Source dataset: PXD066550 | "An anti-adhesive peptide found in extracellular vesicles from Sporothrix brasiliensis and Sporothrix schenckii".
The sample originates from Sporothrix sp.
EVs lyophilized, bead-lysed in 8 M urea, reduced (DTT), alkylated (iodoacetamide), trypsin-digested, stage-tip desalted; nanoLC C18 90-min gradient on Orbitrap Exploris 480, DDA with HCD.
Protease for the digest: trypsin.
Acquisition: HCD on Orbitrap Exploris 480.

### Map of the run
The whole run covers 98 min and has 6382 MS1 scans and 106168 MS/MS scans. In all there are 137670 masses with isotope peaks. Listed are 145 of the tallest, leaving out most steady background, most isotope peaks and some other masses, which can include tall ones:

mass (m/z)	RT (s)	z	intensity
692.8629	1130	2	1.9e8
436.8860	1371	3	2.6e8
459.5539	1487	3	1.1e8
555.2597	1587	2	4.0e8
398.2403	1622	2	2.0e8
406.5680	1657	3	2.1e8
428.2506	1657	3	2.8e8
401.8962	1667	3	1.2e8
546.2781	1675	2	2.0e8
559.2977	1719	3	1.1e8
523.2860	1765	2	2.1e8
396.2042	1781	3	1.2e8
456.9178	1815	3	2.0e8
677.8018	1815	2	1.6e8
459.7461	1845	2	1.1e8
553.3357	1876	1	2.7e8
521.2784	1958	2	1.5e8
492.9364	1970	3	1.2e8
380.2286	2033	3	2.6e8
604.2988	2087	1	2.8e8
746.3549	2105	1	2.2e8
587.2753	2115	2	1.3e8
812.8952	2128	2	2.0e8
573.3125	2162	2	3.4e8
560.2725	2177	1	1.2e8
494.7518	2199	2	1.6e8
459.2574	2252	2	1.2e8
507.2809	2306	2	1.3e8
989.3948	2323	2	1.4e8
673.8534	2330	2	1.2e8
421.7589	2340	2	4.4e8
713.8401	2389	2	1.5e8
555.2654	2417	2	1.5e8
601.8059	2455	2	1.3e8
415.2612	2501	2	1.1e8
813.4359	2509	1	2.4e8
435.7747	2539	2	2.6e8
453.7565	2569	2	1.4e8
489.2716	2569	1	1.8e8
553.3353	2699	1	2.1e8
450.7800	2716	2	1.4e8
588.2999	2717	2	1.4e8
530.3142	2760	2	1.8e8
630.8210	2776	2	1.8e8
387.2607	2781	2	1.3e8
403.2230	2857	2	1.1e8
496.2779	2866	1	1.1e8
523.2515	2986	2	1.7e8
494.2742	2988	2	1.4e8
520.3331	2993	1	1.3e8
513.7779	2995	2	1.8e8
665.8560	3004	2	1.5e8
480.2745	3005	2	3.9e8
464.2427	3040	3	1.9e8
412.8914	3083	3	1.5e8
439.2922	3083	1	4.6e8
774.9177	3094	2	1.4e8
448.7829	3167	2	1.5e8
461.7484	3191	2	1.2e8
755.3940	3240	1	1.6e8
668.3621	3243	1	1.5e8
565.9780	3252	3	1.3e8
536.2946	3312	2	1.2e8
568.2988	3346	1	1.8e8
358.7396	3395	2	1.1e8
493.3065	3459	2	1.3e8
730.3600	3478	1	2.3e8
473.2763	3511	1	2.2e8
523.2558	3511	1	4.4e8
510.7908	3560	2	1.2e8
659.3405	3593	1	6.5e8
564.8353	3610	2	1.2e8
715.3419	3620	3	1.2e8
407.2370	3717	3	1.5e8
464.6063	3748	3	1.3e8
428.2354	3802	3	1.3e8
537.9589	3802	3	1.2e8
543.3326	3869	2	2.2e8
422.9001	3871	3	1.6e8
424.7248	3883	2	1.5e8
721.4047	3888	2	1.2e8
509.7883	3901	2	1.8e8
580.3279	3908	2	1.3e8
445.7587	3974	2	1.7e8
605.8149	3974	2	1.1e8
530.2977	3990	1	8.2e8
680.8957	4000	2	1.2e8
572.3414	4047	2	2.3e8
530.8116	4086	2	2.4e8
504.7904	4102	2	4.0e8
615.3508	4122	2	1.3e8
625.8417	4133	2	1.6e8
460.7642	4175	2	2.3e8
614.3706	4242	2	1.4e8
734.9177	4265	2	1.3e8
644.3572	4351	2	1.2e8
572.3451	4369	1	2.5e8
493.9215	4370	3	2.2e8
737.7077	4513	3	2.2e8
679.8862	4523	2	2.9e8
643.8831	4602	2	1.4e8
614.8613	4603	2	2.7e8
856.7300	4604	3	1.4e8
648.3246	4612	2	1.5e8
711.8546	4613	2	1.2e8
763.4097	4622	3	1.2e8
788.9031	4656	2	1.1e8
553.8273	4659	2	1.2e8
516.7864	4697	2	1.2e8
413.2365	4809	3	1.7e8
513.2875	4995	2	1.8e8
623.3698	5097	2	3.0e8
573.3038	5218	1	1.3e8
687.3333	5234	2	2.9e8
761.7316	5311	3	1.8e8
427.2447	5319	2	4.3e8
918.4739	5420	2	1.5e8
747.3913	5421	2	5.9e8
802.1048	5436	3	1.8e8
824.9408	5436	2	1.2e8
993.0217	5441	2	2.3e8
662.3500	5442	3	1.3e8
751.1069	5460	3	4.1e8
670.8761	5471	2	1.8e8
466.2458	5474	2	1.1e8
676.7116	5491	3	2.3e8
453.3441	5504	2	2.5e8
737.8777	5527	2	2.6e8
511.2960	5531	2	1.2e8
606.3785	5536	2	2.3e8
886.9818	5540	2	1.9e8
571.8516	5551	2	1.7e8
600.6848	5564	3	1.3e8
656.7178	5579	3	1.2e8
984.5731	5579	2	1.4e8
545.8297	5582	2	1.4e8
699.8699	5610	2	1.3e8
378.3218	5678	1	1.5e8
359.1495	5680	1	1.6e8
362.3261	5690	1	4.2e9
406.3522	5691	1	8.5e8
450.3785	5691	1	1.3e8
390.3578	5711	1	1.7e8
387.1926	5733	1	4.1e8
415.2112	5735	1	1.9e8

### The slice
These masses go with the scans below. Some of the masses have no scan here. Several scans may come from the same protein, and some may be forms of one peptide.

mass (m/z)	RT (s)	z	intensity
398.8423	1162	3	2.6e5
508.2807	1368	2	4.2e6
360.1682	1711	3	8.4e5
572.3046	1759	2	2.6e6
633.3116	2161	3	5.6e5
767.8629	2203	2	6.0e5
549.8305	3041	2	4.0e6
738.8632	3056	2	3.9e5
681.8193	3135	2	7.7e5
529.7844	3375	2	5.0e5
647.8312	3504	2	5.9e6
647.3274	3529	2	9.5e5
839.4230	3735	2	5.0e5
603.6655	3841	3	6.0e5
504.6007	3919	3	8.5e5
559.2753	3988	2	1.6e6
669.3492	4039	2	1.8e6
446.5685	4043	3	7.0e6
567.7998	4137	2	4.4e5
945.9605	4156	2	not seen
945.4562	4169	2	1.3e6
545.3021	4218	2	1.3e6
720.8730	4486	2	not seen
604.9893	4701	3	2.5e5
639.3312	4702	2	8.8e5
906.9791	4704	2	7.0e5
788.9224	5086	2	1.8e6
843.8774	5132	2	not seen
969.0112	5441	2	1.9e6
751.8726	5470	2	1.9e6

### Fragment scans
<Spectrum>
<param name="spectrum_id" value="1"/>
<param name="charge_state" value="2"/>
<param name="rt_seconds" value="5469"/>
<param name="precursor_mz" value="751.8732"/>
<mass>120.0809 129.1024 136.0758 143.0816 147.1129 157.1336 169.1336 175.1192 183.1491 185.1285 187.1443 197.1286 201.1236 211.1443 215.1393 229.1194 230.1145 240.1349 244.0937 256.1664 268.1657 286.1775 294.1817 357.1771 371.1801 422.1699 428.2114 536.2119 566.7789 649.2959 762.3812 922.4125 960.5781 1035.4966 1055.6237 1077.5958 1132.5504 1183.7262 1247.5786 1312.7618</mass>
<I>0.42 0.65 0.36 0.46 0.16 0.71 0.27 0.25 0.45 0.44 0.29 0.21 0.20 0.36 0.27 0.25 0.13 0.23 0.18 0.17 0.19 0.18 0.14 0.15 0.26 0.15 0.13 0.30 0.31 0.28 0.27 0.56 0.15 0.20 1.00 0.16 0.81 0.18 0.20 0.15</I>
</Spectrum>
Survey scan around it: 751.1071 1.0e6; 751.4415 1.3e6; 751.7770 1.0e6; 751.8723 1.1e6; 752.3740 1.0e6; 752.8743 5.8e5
Suggested sequence: AALDPLC(cam)LLNC(cam)DK
Match confidence: very high
Source protein: D-lactate ferricytochrome c oxidoreductase (DLD1_2, A0ABP0BXM6, Sporothrix eucalyptigena)
Ions assigned:
y1 147.1129
y3 422.1699
y4 536.2119
y5 649.2959
y6 762.3812
y7 922.4125
y8 1035.4966
y9 1132.5504
y9^2 566.7789
y10 1247.5786
b2 143.0816
b3 256.1664
y1-H2O 129.1024

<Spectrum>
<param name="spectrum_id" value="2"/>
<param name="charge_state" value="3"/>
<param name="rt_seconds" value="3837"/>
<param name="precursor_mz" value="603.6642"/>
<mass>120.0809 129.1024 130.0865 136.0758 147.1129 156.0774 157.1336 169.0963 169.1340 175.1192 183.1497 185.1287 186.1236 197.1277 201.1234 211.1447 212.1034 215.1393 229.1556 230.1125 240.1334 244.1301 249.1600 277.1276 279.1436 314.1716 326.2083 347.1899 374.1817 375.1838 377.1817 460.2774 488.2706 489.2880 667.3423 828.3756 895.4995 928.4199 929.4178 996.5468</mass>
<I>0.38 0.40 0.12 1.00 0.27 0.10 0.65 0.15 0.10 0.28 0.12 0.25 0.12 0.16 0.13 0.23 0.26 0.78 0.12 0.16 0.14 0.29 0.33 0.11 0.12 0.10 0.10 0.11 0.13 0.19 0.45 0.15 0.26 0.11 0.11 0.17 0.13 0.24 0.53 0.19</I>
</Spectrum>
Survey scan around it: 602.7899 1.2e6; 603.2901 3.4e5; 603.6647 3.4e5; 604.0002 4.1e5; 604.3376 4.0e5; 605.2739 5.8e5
Suggested sequence: AIELEGTVTGEHGVGLVK
Match confidence: high
Source protein: D-lactate ferricytochrome c oxidoreductase (DLD1_2, A0ABP0BXM6, Sporothrix eucalyptigena)
Ions assigned:
y1 147.1129
y9 895.4995
y10 996.5468
b2 185.1287
b3 314.1716
y1-H2O 129.1024
y1-NH3 130.0865
y2-NH3 229.1556
a2 157.1336

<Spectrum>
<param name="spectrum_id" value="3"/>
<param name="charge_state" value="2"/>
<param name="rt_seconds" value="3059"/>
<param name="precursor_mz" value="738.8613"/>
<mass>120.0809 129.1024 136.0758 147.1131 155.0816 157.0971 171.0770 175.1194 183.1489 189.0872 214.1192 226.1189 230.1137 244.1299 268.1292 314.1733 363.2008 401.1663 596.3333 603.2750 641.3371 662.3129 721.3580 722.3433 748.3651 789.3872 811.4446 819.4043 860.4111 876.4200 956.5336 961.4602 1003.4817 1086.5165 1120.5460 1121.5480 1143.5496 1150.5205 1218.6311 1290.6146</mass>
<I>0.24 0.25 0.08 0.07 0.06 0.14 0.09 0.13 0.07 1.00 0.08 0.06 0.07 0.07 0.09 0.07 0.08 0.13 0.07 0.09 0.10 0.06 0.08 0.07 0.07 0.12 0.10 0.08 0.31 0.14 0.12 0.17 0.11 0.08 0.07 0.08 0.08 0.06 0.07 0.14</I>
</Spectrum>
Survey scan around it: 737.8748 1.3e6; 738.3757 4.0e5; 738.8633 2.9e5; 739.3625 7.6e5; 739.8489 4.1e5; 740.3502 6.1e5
Suggested sequence: GGVIM(ox)DVTNAEQAR
Match confidence: high
Source protein: pyridoxal 5'-phosphate synthase (glutamine hydrolyzing) (SNZ1, A0ABP0BXY1, Sporothrix eucalyptigena)
Ions assigned:
y1 175.1194
y9 1003.4817
y10 1150.5205
b3 214.1192
b8 789.3872
y10-CH4SO 1086.5165

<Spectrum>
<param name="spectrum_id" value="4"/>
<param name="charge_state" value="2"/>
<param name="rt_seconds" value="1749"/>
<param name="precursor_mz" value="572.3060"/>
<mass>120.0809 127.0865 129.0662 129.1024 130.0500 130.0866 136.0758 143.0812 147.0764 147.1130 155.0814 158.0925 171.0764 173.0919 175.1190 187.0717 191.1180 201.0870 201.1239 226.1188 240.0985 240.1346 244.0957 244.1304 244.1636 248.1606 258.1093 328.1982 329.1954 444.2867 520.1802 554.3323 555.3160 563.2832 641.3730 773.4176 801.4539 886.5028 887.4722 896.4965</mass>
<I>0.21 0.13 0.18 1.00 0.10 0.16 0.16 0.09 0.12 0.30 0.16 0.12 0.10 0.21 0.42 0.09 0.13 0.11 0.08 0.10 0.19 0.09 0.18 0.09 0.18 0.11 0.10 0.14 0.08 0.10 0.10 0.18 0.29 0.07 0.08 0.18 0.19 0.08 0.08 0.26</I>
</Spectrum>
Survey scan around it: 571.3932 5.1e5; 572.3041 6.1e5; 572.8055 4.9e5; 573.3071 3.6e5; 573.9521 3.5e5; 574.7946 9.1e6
Suggested sequence: EQIDAVQAAAK
Match confidence: high
Source protein: D-lactate ferricytochrome c oxidoreductase (DLD1_2, A0ABP0BXM6, Sporothrix eucalyptigena)
Ions assigned:
y1 147.1130
y8 773.4176
y9 886.5028
b2 258.1093
y1-H2O 129.1024
y1-NH3 130.0866
y2-NH3 201.1239
y7-NH3 641.3730
b2-H2O 240.0985

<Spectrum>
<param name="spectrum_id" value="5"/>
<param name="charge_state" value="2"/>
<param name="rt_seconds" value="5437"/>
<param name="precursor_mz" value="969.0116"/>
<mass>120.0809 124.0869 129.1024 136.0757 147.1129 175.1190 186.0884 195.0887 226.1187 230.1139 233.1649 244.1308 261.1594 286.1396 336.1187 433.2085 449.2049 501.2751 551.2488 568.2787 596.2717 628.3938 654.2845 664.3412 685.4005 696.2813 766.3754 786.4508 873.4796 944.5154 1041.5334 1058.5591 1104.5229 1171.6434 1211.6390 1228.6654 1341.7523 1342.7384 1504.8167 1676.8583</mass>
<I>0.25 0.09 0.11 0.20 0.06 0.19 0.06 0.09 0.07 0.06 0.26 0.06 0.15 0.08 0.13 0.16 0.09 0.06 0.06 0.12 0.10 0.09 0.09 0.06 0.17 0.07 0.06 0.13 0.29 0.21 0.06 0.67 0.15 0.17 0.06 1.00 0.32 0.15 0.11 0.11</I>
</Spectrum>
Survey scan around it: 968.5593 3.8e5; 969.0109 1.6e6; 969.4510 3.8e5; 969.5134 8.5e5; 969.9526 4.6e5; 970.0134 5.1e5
Suggested sequence: FLGDYLGINASTGPGSVIR
Match confidence: low
Runners-up: FLGDYLGINASTGPGSVLR - very low
Source protein: a variant or close relative of Myosin-1 (MYO1_1, A0ABP0AU99, Sporothrix eucalyptigena)
Ions assigned, taking the likeliest candidate:
y1 175.1190
y7 685.4005
y8 786.4508
y9 873.4796
y10 944.5154
y11 1058.5591
y12 1171.6434
y13 1228.6654
y14 1341.7523
y15 1504.8167
y17 1676.8583
b2 261.1594
b4 433.2085
b5 596.2717
b7 766.3754
y11-NH3 1041.5334
y13-NH3 1211.6390
a2 233.1649
a5 568.2787
NA internal 186.0884
GSV-H2O internal 226.1187
GSV internal 244.1308
LGD internal 286.1396
GDY internal 336.1187
LGDY internal 449.2049
imm F 120.0809
imm Y 136.0757

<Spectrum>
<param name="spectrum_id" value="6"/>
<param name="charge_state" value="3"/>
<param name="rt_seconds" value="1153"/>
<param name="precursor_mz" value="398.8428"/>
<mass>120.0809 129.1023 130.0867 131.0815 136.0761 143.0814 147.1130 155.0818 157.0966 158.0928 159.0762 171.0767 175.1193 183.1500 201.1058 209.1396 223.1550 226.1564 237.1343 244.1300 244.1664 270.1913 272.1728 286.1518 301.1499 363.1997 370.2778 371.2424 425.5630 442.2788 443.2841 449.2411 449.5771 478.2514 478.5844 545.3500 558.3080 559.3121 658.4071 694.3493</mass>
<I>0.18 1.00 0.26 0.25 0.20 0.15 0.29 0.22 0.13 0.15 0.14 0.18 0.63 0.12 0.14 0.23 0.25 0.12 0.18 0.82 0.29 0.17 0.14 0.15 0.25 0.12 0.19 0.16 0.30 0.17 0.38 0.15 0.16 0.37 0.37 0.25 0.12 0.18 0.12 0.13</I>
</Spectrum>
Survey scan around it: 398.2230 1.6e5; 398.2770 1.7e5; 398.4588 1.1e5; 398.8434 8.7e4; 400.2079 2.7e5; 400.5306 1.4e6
Suggested sequence: no peptide assigned

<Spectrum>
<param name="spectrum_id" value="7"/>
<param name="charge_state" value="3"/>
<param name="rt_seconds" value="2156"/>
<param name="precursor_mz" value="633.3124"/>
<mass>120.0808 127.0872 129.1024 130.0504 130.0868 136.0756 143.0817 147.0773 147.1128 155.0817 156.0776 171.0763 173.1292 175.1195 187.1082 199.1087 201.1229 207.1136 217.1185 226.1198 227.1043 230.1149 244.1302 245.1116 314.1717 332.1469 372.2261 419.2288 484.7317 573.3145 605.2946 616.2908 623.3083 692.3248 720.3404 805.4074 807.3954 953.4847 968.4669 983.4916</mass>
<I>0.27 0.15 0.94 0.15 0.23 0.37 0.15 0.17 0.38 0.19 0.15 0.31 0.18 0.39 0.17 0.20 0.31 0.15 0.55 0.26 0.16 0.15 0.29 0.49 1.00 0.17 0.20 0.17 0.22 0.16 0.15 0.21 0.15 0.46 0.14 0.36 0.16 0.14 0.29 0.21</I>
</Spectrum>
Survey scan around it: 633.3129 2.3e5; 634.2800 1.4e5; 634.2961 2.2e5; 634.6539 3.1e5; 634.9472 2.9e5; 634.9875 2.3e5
Suggested sequence: AYKDNQC(cam)VIISGESGAGK as its M+1 isotope
Match confidence: high
Source protein: Myosin-1 (MYO1_1, A0ABP0AU99, Sporothrix eucalyptigena)
Ions assigned:
y1 147.1128
y5 419.2288
y7 605.2946
y8 692.3248
y9 805.4074
b6 720.3404
y1-H2O 129.1024
y1-NH3 130.0868
y2-NH3 187.1082
a2 207.1136
imm Y 136.0756

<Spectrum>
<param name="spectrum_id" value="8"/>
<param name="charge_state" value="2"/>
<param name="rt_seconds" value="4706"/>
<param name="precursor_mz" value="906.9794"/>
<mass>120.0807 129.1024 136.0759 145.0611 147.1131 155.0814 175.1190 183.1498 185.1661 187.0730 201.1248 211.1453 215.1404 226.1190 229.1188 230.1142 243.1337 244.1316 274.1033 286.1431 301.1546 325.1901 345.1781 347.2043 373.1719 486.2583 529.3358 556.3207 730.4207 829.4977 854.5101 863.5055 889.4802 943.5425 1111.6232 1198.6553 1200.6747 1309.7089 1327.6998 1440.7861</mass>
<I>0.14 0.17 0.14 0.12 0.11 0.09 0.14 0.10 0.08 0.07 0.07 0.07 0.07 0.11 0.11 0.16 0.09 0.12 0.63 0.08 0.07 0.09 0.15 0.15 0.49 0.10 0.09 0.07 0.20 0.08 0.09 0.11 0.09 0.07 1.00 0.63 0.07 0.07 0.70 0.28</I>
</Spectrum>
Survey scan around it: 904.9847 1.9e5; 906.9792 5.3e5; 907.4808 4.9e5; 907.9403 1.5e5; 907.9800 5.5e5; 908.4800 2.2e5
Suggested sequence: SGEVIESPANVAQAIATR
Match confidence: very high
Source protein: Myosin-1 (MYO1_1, A0ABP0AU99, Sporothrix eucalyptigena)
Ions assigned:
y1 175.1190
y3 347.2043
y7 730.4207
y8 829.4977
y9 943.5425
y11 1111.6232
y11^2 556.3207
y12 1198.6553
y13 1327.6998
y14 1440.7861
b2 145.0611
b3 274.1033
b4 373.1719
b5 486.2583
a4 345.1781
GE internal 187.0730
EV-CO internal 201.1248
IE-CO internal 215.1404
EV internal 229.1188
IE internal 243.1337

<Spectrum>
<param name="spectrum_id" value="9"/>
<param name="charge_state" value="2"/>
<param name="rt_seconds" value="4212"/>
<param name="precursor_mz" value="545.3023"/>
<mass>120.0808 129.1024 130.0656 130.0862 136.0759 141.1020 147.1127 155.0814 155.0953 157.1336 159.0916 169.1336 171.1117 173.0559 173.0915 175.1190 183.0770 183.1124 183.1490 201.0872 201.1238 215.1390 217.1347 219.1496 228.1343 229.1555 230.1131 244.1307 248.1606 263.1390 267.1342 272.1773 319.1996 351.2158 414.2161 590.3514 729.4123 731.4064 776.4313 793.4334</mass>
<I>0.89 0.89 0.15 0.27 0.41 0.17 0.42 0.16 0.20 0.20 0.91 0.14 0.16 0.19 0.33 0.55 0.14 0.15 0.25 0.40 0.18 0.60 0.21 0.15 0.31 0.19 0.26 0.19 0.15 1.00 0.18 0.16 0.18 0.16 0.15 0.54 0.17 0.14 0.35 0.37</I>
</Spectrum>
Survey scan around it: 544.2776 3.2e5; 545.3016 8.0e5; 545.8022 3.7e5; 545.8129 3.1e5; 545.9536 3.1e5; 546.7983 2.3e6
Suggested sequence: EALWSAIATK
Match confidence: very high
Source protein: D-lactate ferricytochrome c oxidoreductase (DLD1_2, A0ABP0BXM6, Sporothrix eucalyptigena)
Ions assigned:
y1 147.1127
y2 248.1606
y3 319.1996
y6 590.3514
y7 776.4313
b2 201.0872
y1-H2O 129.1024
y1-NH3 130.0862
b2-H2O 183.0770
a2 173.0915
imm W 159.0916

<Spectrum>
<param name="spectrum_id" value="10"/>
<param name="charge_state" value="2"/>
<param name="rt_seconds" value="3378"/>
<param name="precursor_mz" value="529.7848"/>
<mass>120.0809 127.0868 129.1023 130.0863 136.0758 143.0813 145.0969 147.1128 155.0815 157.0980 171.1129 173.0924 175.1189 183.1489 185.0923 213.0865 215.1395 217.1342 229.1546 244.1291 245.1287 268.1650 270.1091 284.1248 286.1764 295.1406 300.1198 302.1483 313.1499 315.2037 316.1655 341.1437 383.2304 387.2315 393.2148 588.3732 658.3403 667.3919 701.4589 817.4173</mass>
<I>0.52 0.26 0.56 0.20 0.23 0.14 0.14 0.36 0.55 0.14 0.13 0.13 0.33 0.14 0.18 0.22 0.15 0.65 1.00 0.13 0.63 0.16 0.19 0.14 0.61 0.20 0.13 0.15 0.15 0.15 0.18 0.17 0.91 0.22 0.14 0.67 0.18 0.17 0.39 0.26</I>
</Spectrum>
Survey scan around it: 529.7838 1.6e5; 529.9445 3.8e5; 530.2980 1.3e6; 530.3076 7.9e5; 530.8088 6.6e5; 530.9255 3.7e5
Suggested sequence: (carb)-VVGQITNER
Match confidence: very low
Source protein: Myosin-1 (MYO1_1, A0ABP0AU99, Sporothrix eucalyptigena), if the peptide is right
Ions assigned:
y1 175.1189
y7 817.4173
b1 143.0813

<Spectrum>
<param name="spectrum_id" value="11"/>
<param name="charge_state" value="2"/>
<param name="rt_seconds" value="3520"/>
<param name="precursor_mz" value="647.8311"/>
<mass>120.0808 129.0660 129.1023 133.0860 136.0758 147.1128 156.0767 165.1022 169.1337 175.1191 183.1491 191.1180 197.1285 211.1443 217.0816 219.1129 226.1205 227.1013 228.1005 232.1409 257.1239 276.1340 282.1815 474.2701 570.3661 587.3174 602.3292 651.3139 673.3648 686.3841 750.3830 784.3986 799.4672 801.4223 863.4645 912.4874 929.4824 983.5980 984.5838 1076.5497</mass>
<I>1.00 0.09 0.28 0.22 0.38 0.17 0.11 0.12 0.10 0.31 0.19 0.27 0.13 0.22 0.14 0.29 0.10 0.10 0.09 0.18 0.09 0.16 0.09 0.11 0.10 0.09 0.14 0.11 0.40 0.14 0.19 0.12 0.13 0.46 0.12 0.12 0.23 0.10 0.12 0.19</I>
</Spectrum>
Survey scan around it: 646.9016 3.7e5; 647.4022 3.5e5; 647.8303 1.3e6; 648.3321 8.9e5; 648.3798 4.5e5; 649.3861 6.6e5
Suggested sequence: SSANALVDTLM(ox)R as its M+1 isotope
Match confidence: moderate
Source protein: a variant or close relative of Myosin-1 (MYO1_1, A0ABP0AU99, Sporothrix eucalyptigena), if the peptide is right
Ions assigned:
y1 175.1191
y5 651.3139
y6 750.3830
y7 863.4645
y5-CH4SO 587.3174
y6-CH4SO 686.3841
y7-CH4SO 799.4672
b3-H2O 228.1005

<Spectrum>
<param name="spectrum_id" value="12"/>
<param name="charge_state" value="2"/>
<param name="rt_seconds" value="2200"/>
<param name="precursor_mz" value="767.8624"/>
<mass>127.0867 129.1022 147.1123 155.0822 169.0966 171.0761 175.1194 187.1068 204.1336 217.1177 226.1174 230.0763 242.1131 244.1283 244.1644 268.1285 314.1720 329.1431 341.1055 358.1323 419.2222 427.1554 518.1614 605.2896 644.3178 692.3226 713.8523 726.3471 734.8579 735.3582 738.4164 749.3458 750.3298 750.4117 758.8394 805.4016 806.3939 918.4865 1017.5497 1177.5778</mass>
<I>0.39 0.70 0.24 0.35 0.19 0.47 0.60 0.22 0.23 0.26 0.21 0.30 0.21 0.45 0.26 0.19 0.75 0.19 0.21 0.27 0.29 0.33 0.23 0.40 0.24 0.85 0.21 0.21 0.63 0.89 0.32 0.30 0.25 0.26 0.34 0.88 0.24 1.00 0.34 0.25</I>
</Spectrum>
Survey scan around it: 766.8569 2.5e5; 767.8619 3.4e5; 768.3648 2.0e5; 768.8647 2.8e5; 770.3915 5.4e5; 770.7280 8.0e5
Suggested sequence: DNQC(cam)VIISGESGAGK
Match confidence: very high
Source protein: Myosin-1 (MYO1_1, A0ABP0AU99, Sporothrix eucalyptigena)
Ions assigned:
y1 147.1123
y2 204.1336
y5 419.2222
y7 605.2896
y8 692.3226
y9 805.4016
y10 918.4865
y11 1017.5497
y12 1177.5778
b2 230.0763
b3 358.1323
b4 518.1614
y1-H2O 129.1022
y2-NH3 187.1068
y13-H2O^2 644.3178
b3-NH3 341.1055

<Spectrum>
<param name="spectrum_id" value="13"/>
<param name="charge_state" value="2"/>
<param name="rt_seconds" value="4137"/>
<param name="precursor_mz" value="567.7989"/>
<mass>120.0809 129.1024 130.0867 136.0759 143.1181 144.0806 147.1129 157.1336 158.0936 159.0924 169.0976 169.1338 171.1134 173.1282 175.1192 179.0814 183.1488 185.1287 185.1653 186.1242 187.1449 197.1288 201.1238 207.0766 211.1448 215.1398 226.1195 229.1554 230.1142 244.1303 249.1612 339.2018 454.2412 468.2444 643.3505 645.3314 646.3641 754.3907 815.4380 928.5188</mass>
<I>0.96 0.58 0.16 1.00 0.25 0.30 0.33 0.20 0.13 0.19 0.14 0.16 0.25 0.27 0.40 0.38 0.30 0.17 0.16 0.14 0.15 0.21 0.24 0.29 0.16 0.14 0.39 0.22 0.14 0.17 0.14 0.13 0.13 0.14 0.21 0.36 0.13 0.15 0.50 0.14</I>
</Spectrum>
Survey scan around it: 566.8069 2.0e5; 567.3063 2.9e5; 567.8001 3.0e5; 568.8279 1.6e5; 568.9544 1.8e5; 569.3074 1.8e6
Suggested sequence: (carb)-YLGLQENVR
Match confidence: high
Source protein: Myosin-1 (MYO1_1, A0ABP0AU99, Sporothrix eucalyptigena)
Ions assigned:
y1 175.1192
y5 645.3314
y7 815.4380
y8 928.5188
b1 207.0766
y1-NH3 158.0936
a1 179.0814
imm Y 136.0759

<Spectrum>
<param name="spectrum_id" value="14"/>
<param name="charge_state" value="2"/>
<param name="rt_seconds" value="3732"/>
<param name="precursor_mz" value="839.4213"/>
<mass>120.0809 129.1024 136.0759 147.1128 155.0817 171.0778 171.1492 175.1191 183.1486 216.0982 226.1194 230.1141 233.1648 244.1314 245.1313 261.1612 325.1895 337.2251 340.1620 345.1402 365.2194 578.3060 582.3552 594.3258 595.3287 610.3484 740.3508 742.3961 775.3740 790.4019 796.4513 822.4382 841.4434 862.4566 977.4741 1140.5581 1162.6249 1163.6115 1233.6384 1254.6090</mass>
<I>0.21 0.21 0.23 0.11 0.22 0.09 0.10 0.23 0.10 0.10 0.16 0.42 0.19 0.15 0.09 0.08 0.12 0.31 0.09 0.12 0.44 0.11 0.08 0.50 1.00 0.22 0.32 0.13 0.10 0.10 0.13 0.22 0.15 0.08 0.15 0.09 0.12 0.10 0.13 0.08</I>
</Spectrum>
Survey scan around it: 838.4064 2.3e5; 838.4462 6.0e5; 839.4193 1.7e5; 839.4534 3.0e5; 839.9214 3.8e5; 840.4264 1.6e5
Suggested sequence: FIEGAQEIDVDGVASK
Match confidence: high
Source protein: carbamoyl-phosphate synthase (ammonia) (CPA2, A0ABP0BVX1, Sporothrix eucalyptigena)
Ions assigned:
y1 147.1128
y8 790.4019
b2 261.1612
b7 775.3740
y1-H2O 129.1024
a2 233.1648
imm F 120.0809

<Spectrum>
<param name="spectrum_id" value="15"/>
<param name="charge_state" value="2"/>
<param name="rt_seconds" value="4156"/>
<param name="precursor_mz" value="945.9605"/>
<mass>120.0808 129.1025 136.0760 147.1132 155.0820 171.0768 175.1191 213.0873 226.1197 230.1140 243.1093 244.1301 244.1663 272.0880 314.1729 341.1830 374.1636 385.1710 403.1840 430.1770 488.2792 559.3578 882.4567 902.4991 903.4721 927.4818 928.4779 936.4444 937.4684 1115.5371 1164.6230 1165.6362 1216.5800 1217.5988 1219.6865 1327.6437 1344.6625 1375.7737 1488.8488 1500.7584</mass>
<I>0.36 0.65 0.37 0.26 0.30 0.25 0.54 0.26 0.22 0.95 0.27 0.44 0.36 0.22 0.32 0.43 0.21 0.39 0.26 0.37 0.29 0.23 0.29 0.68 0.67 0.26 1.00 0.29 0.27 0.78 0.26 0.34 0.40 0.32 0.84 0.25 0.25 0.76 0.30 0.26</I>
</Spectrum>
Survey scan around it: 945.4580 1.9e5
Suggested sequence: QNFGIQSPDTYIYTSR as its M+1 isotope
Match confidence: moderate
Source protein: a variant or close relative of Myosin-1 (MYO1_1, A0ABP0AU99, Sporothrix eucalyptigena), if the peptide is right
Ions assigned:
y1 175.1191
y9 1115.5371
b2 243.1093
b4-NH3 430.1770
precursor-H2O^2 936.4444
imm F 120.0808
imm Y 136.0760

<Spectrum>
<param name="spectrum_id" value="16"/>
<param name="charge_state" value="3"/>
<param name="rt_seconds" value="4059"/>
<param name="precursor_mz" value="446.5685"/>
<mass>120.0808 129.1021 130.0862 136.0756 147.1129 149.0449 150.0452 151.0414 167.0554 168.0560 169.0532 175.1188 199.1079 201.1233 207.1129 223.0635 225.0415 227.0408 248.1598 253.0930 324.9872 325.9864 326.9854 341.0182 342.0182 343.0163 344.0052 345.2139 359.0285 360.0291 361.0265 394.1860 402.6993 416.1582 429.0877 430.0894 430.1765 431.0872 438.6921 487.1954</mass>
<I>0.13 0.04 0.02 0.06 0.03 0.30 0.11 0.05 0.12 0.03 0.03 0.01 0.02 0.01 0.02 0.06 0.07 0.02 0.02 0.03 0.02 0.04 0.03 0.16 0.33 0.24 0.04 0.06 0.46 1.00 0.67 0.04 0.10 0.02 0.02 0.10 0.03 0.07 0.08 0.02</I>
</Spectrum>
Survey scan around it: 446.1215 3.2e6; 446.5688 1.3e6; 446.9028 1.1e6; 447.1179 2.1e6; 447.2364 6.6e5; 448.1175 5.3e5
Suggested sequence: AYDHVIFFPTK
Match confidence: high
Source protein: Dolichyl-diphosphooligosaccharide--protein glycosyltransferase subunit WBP1 (WBP1, A0ABP0E2B7, Sporothrix epigloea)
Ions assigned:
y1 147.1129
y2 248.1598
y3 345.2139
b4 487.1954
y1-H2O 129.1021
y1-NH3 130.0862
a2 207.1129
imm F 120.0808
imm Y 136.0756

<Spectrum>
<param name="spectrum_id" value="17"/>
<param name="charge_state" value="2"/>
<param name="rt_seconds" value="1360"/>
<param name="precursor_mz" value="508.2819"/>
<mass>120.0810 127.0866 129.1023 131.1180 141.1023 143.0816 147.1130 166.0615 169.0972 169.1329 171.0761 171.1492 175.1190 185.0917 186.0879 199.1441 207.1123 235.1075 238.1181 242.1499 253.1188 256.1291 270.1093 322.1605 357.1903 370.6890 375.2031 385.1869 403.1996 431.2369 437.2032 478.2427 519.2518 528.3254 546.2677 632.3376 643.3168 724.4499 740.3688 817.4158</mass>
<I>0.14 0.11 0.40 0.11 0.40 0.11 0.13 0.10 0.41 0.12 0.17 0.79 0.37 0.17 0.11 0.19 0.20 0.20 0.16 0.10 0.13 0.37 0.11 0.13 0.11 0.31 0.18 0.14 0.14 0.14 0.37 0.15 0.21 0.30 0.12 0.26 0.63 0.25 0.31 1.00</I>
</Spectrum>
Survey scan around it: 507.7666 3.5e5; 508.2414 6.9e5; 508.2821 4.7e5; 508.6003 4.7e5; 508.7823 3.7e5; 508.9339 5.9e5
Suggested sequence: VVGQITNER
Match confidence: very high
Source protein: Myosin-1 (MYO1_1, A0ABP0AU99, Sporothrix eucalyptigena)
Ions assigned:
y1 175.1190
y4 519.2518
y5 632.3376
y7 817.4158
b2 199.1441
a2 171.1492

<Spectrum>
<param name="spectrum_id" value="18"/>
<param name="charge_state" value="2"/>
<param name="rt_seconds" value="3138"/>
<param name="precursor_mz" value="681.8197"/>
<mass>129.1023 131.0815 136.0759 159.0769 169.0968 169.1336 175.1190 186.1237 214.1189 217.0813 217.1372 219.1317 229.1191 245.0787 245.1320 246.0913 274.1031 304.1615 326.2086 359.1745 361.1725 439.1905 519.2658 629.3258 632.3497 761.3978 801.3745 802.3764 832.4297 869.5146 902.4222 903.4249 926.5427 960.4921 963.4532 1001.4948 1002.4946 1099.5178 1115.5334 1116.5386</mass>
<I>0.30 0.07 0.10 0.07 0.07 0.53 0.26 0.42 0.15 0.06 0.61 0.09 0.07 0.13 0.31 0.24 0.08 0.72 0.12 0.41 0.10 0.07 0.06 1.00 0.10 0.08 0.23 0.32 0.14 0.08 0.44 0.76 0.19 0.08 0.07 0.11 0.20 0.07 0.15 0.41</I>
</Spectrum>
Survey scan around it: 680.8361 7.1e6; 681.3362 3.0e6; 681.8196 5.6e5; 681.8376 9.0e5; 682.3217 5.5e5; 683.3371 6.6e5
Suggested sequence: SADEQAELWSAR
Match confidence: high
Source protein: D-lactate ferricytochrome c oxidoreductase (DLD1_2, A0ABP0BXM6, Sporothrix eucalyptigena)
Ions assigned:
y1 175.1190
y4 519.2658
y5 632.3497
y6 761.3978
y7 832.4297
y8 960.4921
b2 159.0769
b3 274.1031
a2 131.0815

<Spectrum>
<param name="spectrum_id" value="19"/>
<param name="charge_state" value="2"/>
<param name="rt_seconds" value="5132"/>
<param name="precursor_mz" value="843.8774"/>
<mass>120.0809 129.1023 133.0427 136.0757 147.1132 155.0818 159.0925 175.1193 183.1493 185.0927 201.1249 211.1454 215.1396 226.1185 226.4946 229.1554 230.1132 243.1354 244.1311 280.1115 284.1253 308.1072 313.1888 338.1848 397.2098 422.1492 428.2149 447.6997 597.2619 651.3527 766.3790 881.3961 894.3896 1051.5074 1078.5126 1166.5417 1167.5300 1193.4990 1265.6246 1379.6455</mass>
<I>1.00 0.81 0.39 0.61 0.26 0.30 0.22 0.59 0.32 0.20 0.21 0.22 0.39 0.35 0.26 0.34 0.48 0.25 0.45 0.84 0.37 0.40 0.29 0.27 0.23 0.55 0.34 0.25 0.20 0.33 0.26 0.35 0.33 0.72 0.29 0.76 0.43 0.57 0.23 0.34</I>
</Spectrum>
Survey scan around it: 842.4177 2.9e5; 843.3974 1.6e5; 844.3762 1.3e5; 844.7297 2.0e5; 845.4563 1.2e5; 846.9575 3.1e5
Suggested sequence: C(cam)FNVDGIDDLAEYR
Match confidence: very high
Source protein: Myosin-1 (MYO1_1, A0ABP0AU99, Sporothrix eucalyptigena)
Ions assigned:
y1 175.1193
y2 338.1848
y5 651.3527
y6 766.3790
y7 881.3961
y9 1051.5074
y10 1166.5417
y11 1265.6246
y12 1379.6455
b2 308.1072
b3 422.1492
a1 133.0427
a2 280.1115
imm F 120.0809
imm Y 136.0757

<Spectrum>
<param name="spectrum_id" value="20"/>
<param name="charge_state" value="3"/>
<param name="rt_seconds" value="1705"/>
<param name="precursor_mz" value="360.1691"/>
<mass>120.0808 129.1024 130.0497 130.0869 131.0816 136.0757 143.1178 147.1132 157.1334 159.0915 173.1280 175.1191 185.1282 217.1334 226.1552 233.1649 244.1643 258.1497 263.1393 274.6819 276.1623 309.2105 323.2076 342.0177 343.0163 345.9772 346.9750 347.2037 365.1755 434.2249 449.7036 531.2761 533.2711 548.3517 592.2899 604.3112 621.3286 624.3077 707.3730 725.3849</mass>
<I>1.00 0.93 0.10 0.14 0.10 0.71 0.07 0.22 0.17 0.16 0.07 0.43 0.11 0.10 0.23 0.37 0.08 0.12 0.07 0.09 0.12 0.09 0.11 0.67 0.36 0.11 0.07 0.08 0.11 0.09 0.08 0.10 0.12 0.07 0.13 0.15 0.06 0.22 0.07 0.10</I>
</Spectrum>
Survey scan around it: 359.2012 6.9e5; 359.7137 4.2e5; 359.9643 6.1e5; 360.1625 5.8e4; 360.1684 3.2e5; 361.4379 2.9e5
Suggested sequence: YWHNMATR
Match confidence: moderate
Source protein: Myosin-1 (MYO1_1, A0ABP0AU99, Sporothrix eucalyptigena), if the peptide is right
Ions assigned:
y1 175.1191
y2 276.1623
y3 347.2037
y5 592.2899
y6^2 365.1755
y7-NH3^2 449.7036
imm Y 136.0757
imm W 159.0915

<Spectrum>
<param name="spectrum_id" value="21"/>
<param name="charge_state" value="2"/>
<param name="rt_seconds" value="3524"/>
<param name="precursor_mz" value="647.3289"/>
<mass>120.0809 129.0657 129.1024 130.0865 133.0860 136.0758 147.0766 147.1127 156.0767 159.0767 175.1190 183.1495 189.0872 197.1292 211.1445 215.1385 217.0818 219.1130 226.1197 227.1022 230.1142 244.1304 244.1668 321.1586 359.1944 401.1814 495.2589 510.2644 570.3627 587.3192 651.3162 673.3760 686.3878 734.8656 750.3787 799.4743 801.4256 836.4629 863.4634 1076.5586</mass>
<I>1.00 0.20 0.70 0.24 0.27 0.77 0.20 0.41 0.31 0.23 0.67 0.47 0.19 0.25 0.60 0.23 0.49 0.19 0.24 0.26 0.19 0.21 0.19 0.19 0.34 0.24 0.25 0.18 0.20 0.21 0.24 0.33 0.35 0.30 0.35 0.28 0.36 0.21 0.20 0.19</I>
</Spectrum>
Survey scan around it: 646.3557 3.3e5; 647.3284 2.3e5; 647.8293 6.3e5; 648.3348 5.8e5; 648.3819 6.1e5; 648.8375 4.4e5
Suggested sequence: SSANALVDTLM(ox)R
Match confidence: high
Source protein: a variant or close relative of Myosin-1 (MYO1_1, A0ABP0AU99, Sporothrix eucalyptigena)
Ions assigned:
y1 175.1190
y5 651.3162
y6 750.3787
y7 863.4634
y5-CH4SO 587.3192
y6-CH4SO 686.3878
a2 147.0766

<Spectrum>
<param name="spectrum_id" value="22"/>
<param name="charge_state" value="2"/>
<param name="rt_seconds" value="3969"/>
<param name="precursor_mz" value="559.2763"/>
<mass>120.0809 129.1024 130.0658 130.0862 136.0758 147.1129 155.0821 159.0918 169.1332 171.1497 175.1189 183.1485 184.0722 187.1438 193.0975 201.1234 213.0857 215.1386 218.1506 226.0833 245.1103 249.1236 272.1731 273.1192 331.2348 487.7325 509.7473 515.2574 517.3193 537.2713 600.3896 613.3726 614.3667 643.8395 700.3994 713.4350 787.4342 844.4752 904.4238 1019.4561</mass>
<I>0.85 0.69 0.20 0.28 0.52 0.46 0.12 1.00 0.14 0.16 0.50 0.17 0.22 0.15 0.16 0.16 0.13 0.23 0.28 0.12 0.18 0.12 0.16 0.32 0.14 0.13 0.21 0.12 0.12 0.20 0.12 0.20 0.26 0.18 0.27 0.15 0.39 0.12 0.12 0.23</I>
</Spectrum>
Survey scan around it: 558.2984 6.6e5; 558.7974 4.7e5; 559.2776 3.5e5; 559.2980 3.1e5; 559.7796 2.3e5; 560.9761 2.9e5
Suggested sequence: ENNGWWLAK
Match confidence: very high
Source protein: a variant or close relative of Myosin-1 (MYO1_1, A0ABP0AU99, Sporothrix eucalyptigena)
Ions assigned:
y1 147.1129
y2 218.1506
y3 331.2348
y4 517.3193
y1-H2O 129.1024
y1-NH3 130.0862
y2-NH3 201.1234
b2-H2O 226.0833
imm W 159.0918

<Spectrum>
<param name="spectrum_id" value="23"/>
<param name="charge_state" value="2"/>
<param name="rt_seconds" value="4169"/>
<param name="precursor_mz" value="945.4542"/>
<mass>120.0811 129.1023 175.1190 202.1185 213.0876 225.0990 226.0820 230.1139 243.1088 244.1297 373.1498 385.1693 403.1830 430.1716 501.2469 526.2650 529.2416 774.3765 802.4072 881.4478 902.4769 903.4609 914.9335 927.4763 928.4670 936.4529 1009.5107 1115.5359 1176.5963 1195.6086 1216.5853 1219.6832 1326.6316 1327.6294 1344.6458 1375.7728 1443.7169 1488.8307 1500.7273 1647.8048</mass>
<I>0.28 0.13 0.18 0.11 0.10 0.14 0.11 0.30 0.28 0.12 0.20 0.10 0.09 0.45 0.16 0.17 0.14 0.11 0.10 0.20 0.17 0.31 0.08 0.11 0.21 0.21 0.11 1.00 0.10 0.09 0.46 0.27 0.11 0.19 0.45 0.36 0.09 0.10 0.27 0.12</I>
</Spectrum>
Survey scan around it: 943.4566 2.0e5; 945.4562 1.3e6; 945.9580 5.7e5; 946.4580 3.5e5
Suggested sequence: QNFGIQSPDTYIYTSR
Match confidence: very high
Source protein: a variant or close relative of Myosin-1 (MYO1_1, A0ABP0AU99, Sporothrix eucalyptigena)
Ions assigned:
y1 175.1190
y4 526.2650
y6 802.4072
y7 903.4609
y9 1115.5359
y12 1443.7169
y13 1500.7273
y14 1647.8048
b2 243.1088
b2-H2O 225.0990
b2-NH3 226.0820
b3-NH3 373.1498
b4-NH3 430.1716
precursor-H2O^2 936.4529
PD internal 213.0876
imm F 120.0811

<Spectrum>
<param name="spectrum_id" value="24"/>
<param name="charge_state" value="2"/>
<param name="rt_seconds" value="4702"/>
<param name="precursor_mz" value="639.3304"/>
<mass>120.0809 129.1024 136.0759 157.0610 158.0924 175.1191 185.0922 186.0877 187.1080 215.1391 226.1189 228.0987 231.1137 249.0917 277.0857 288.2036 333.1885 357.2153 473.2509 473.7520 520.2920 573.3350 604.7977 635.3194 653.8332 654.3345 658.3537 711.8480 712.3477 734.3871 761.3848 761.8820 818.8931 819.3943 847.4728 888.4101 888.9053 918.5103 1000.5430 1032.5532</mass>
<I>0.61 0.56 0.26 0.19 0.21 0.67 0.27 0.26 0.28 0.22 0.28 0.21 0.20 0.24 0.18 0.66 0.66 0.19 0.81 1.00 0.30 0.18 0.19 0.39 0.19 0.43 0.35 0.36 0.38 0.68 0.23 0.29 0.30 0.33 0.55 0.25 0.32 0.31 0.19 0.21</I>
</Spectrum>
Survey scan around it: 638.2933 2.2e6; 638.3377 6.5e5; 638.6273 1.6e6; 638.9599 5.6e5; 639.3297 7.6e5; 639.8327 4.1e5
Relative to scan 21, the neutral mass is about 16.00 Da lighter. Shared peaks include scan 21's y1. Moved by the same mass: that scan's y5 to 635.3194, y6 to 734.3871, y7 to 847.4728.
Suggested sequence: SSANALVDTLMR
Match confidence: very high
Source protein: a variant or close relative of Myosin-1 (MYO1_1, A0ABP0AU99, Sporothrix eucalyptigena)
Ions assigned:
y1 175.1191
y4 520.2920
y5 635.3194
y6 734.3871
y7 847.4728
y8 918.5103
y9 1032.5532
y1-NH3 158.0924
b2-H2O 157.0610
b3-H2O 228.0987

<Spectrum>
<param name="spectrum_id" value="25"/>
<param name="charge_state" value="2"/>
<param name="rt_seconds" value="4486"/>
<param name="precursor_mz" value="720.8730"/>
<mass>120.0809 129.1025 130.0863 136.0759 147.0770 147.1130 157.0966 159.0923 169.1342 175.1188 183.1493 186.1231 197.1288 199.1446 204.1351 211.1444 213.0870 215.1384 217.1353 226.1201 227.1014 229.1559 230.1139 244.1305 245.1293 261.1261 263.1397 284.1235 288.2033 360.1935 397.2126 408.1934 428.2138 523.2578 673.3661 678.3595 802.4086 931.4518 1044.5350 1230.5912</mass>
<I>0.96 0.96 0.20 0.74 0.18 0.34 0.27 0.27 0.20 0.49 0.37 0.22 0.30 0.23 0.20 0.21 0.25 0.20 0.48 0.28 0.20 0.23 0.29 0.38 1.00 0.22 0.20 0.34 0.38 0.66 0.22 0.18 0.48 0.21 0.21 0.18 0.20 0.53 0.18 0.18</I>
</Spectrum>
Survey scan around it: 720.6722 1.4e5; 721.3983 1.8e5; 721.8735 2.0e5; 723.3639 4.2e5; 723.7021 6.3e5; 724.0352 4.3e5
Suggested sequence: LPDAIEEAQADLR
Match confidence: very high
Source protein: D-lactate ferricytochrome c oxidoreductase (DLD1_2, A0ABP0BXM6, Sporothrix eucalyptigena)
Ions assigned:
y1 175.1188
y2 288.2033
y6 673.3661
y7 802.4086
y8 931.4518
y9 1044.5350
y11 1230.5912
b2 211.1444
b4 397.2126
a2 183.1493
PDA internal 284.1235
QADL internal 428.2138

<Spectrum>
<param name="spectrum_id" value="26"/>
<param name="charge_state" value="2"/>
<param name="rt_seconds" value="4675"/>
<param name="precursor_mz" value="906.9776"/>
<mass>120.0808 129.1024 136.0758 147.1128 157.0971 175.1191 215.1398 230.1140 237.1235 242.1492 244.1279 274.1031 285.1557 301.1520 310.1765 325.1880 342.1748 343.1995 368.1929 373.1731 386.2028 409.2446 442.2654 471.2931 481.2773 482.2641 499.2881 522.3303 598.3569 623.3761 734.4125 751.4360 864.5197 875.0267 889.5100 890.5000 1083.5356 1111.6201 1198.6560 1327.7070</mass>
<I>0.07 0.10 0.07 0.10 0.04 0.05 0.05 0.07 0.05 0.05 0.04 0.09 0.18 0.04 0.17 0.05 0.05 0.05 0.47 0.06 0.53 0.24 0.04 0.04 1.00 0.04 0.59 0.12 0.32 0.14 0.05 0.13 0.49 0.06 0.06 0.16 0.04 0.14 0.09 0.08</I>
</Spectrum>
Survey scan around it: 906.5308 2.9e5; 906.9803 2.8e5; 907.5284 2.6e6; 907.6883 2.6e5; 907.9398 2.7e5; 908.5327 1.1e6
The same precursor as scan 8. The peaks in common include that scan's b3, b4, y1, y11, y12 and y13.
Suggested sequence: SGEVIESPANVAQAIATR
Match confidence: high
Source protein: Myosin-1 (MYO1_1, A0ABP0AU99, Sporothrix eucalyptigena)
Ions assigned:
y1 175.1191
y11 1111.6201
y12 1198.6560
y13 1327.7070
b3 274.1031
b4 373.1731
b11 1083.5356

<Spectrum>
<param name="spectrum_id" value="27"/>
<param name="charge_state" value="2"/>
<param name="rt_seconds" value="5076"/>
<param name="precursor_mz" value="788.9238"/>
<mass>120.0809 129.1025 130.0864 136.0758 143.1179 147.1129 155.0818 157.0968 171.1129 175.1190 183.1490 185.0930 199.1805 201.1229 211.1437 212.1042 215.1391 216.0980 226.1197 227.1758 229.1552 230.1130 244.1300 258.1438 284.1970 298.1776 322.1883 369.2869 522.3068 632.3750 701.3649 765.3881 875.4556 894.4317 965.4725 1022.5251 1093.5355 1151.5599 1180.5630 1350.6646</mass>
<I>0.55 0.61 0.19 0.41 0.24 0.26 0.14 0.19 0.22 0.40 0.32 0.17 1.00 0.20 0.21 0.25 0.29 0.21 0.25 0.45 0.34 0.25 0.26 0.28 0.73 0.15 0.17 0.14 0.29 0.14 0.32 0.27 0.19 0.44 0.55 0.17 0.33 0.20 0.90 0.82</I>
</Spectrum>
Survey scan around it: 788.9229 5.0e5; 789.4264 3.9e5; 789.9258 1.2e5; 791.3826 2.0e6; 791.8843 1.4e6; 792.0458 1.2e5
Suggested sequence: IIGLSQAEQDSIFR
Match confidence: very high
Source protein: Myosin-1 (MYO1_1, A0ABP0AU99, Sporothrix eucalyptigena)
Ions assigned:
y1 175.1190
y2 322.1883
y4 522.3068
y6 765.3881
y7 894.4317
y8 965.4725
y9 1093.5355
y10 1180.5630
y12 1350.6646
b2 227.1758
b3 284.1970
a2 199.1805
IG-CO internal 143.1179
IG internal 171.1129
LS internal 201.1229
SQ internal 216.0980
GLS internal 258.1438
imm F 120.0809

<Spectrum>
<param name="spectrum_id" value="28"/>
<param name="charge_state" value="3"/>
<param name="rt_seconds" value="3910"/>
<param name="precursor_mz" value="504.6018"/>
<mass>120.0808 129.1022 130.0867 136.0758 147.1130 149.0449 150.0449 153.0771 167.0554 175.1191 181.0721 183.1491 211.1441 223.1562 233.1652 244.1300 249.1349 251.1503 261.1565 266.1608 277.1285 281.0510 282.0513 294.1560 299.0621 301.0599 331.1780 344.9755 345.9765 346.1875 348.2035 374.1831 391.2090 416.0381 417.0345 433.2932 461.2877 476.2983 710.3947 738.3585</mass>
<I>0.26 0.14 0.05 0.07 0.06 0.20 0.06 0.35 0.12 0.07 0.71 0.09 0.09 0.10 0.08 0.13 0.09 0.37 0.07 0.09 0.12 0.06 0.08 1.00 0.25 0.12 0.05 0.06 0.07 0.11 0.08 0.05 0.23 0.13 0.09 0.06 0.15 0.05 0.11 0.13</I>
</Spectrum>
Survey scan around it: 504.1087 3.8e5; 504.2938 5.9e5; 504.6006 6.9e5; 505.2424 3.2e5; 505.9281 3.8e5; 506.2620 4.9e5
Suggested sequence: IFLSPEDPLSHTR
Match confidence: high
Source protein: 18S rRNA factor 2 (ESF2, A0ABP0AVI0, Sporothrix eucalyptigena)
Ions assigned:
y1 175.1191
y6 710.3947
b2 261.1565
a2 233.1652
imm F 120.0808

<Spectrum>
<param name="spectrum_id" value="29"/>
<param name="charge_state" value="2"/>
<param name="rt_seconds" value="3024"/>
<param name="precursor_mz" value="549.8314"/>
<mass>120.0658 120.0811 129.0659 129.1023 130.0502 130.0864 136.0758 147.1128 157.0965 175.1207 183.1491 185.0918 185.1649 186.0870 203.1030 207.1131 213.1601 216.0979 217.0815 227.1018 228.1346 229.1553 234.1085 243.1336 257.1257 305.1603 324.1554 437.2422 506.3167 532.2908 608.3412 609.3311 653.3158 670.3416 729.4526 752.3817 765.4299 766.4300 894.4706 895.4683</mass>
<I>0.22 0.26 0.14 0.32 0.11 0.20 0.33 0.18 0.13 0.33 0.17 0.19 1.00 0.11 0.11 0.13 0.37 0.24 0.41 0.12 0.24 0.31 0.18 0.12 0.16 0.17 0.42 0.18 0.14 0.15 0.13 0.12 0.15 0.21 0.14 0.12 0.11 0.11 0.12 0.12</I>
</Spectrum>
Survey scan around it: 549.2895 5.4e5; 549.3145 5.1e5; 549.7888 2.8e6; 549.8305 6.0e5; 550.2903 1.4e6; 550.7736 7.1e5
Suggested sequence: AGQIIEIVQK
Match confidence: high
Source protein: Myosin-1 (MYO1_1, A0ABP0AU99, Sporothrix eucalyptigena)
Ions assigned:
y1 147.1128
y6 729.4526
b2 129.0659
b3 257.1257
y1-H2O 129.1023
y1-NH3 130.0864

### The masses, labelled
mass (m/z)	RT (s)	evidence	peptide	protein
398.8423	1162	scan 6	unlabelled	-
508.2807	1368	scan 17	VVGQITNER	Myosin-1 (A0ABP0AU99)
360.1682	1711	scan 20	YWHNMATR (uncertain)	Myosin-1 (A0ABP0AU99), if the peptide is right
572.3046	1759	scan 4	EQIDAVQAAAK	D-lactate ferricytochrome c oxidoreductase (A0ABP0BXM6)
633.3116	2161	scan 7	AYKDNQC(cam)VIISGESGAGK as its M+1 isotope	Myosin-1 (A0ABP0AU99)
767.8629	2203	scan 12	DNQC(cam)VIISGESGAGK	Myosin-1 (A0ABP0AU99)
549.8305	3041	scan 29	AGQIIEIVQK	Myosin-1 (A0ABP0AU99)
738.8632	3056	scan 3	GGVIM(ox)DVTNAEQAR	SNZ1
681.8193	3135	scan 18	SADEQAELWSAR	D-lactate ferricytochrome c oxidoreductase (A0ABP0BXM6)
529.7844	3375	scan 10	(carb)-VVGQITNER (only a guess)	Myosin-1 (A0ABP0AU99), if the peptide is right
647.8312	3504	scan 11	SSANALVDTLM(ox)R as its M+1 isotope (uncertain)	a variant or close relative of Myosin-1 (A0ABP0AU99), if the peptide is right
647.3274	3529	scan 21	SSANALVDTLM(ox)R	a variant or close relative of Myosin-1 (A0ABP0AU99)
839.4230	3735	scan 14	FIEGAQEIDVDGVASK	CPA2
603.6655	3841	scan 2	AIELEGTVTGEHGVGLVK	D-lactate ferricytochrome c oxidoreductase (A0ABP0BXM6)
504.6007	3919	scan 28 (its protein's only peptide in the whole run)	IFLSPEDPLSHTR	ESF2 (rests on one peptide)
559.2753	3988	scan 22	ENNGWWLAK	a variant or close relative of Myosin-1 (A0ABP0AU99)
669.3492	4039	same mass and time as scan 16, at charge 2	AYDHVIFFPTK	WBP1
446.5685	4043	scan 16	AYDHVIFFPTK	WBP1
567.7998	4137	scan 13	(carb)-YLGLQENVR	Myosin-1 (A0ABP0AU99)
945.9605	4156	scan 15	QNFGIQSPDTYIYTSR as its M+1 isotope (uncertain)	a variant or close relative of Myosin-1 (A0ABP0AU99), if the peptide is right
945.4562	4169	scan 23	QNFGIQSPDTYIYTSR	a variant or close relative of Myosin-1 (A0ABP0AU99)
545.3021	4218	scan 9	EALWSAIATK	D-lactate ferricytochrome c oxidoreductase (A0ABP0BXM6)
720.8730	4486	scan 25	LPDAIEEAQADLR	D-lactate ferricytochrome c oxidoreductase (A0ABP0BXM6)
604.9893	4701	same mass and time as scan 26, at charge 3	SGEVIESPANVAQAIATR	Myosin-1 (A0ABP0AU99)
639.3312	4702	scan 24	SSANALVDTLMR	a variant or close relative of Myosin-1 (A0ABP0AU99)
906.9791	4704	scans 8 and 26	SGEVIESPANVAQAIATR	Myosin-1 (A0ABP0AU99)
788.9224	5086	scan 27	IIGLSQAEQDSIFR	Myosin-1 (A0ABP0AU99)
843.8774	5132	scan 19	C(cam)FNVDGIDDLAEYR	Myosin-1 (A0ABP0AU99)
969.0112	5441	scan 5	FLGDYLGINASTGPGSVIR (I or L uncertain)	a variant or close relative of Myosin-1 (A0ABP0AU99)
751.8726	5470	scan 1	AALDPLC(cam)LLNC(cam)DK	D-lactate ferricytochrome c oxidoreductase (A0ABP0BXM6)

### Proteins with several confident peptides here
- Scans 1, 2, 4, 9, 18 and 25: 6 peptides of D-lactate ferricytochrome c oxidoreductase (DLD1_2, A0ABP0BXM6, Sporothrix eucalyptigena). These scans cover residues 448-458, 470-481, 483-492, 510-522, 564-581 and 602-614 of its 629 residues.
- Scans 5, 7, 8, 12, 13, 17, 19, 21, 22, 23, 24, 26, 27 and 29: 12 peptides of Myosin-1 (MYO1_1, A0ABP0AU99, Sporothrix eucalyptigena) or of its close relatives. Scans 10, 11, 15 and 20 may belong here too.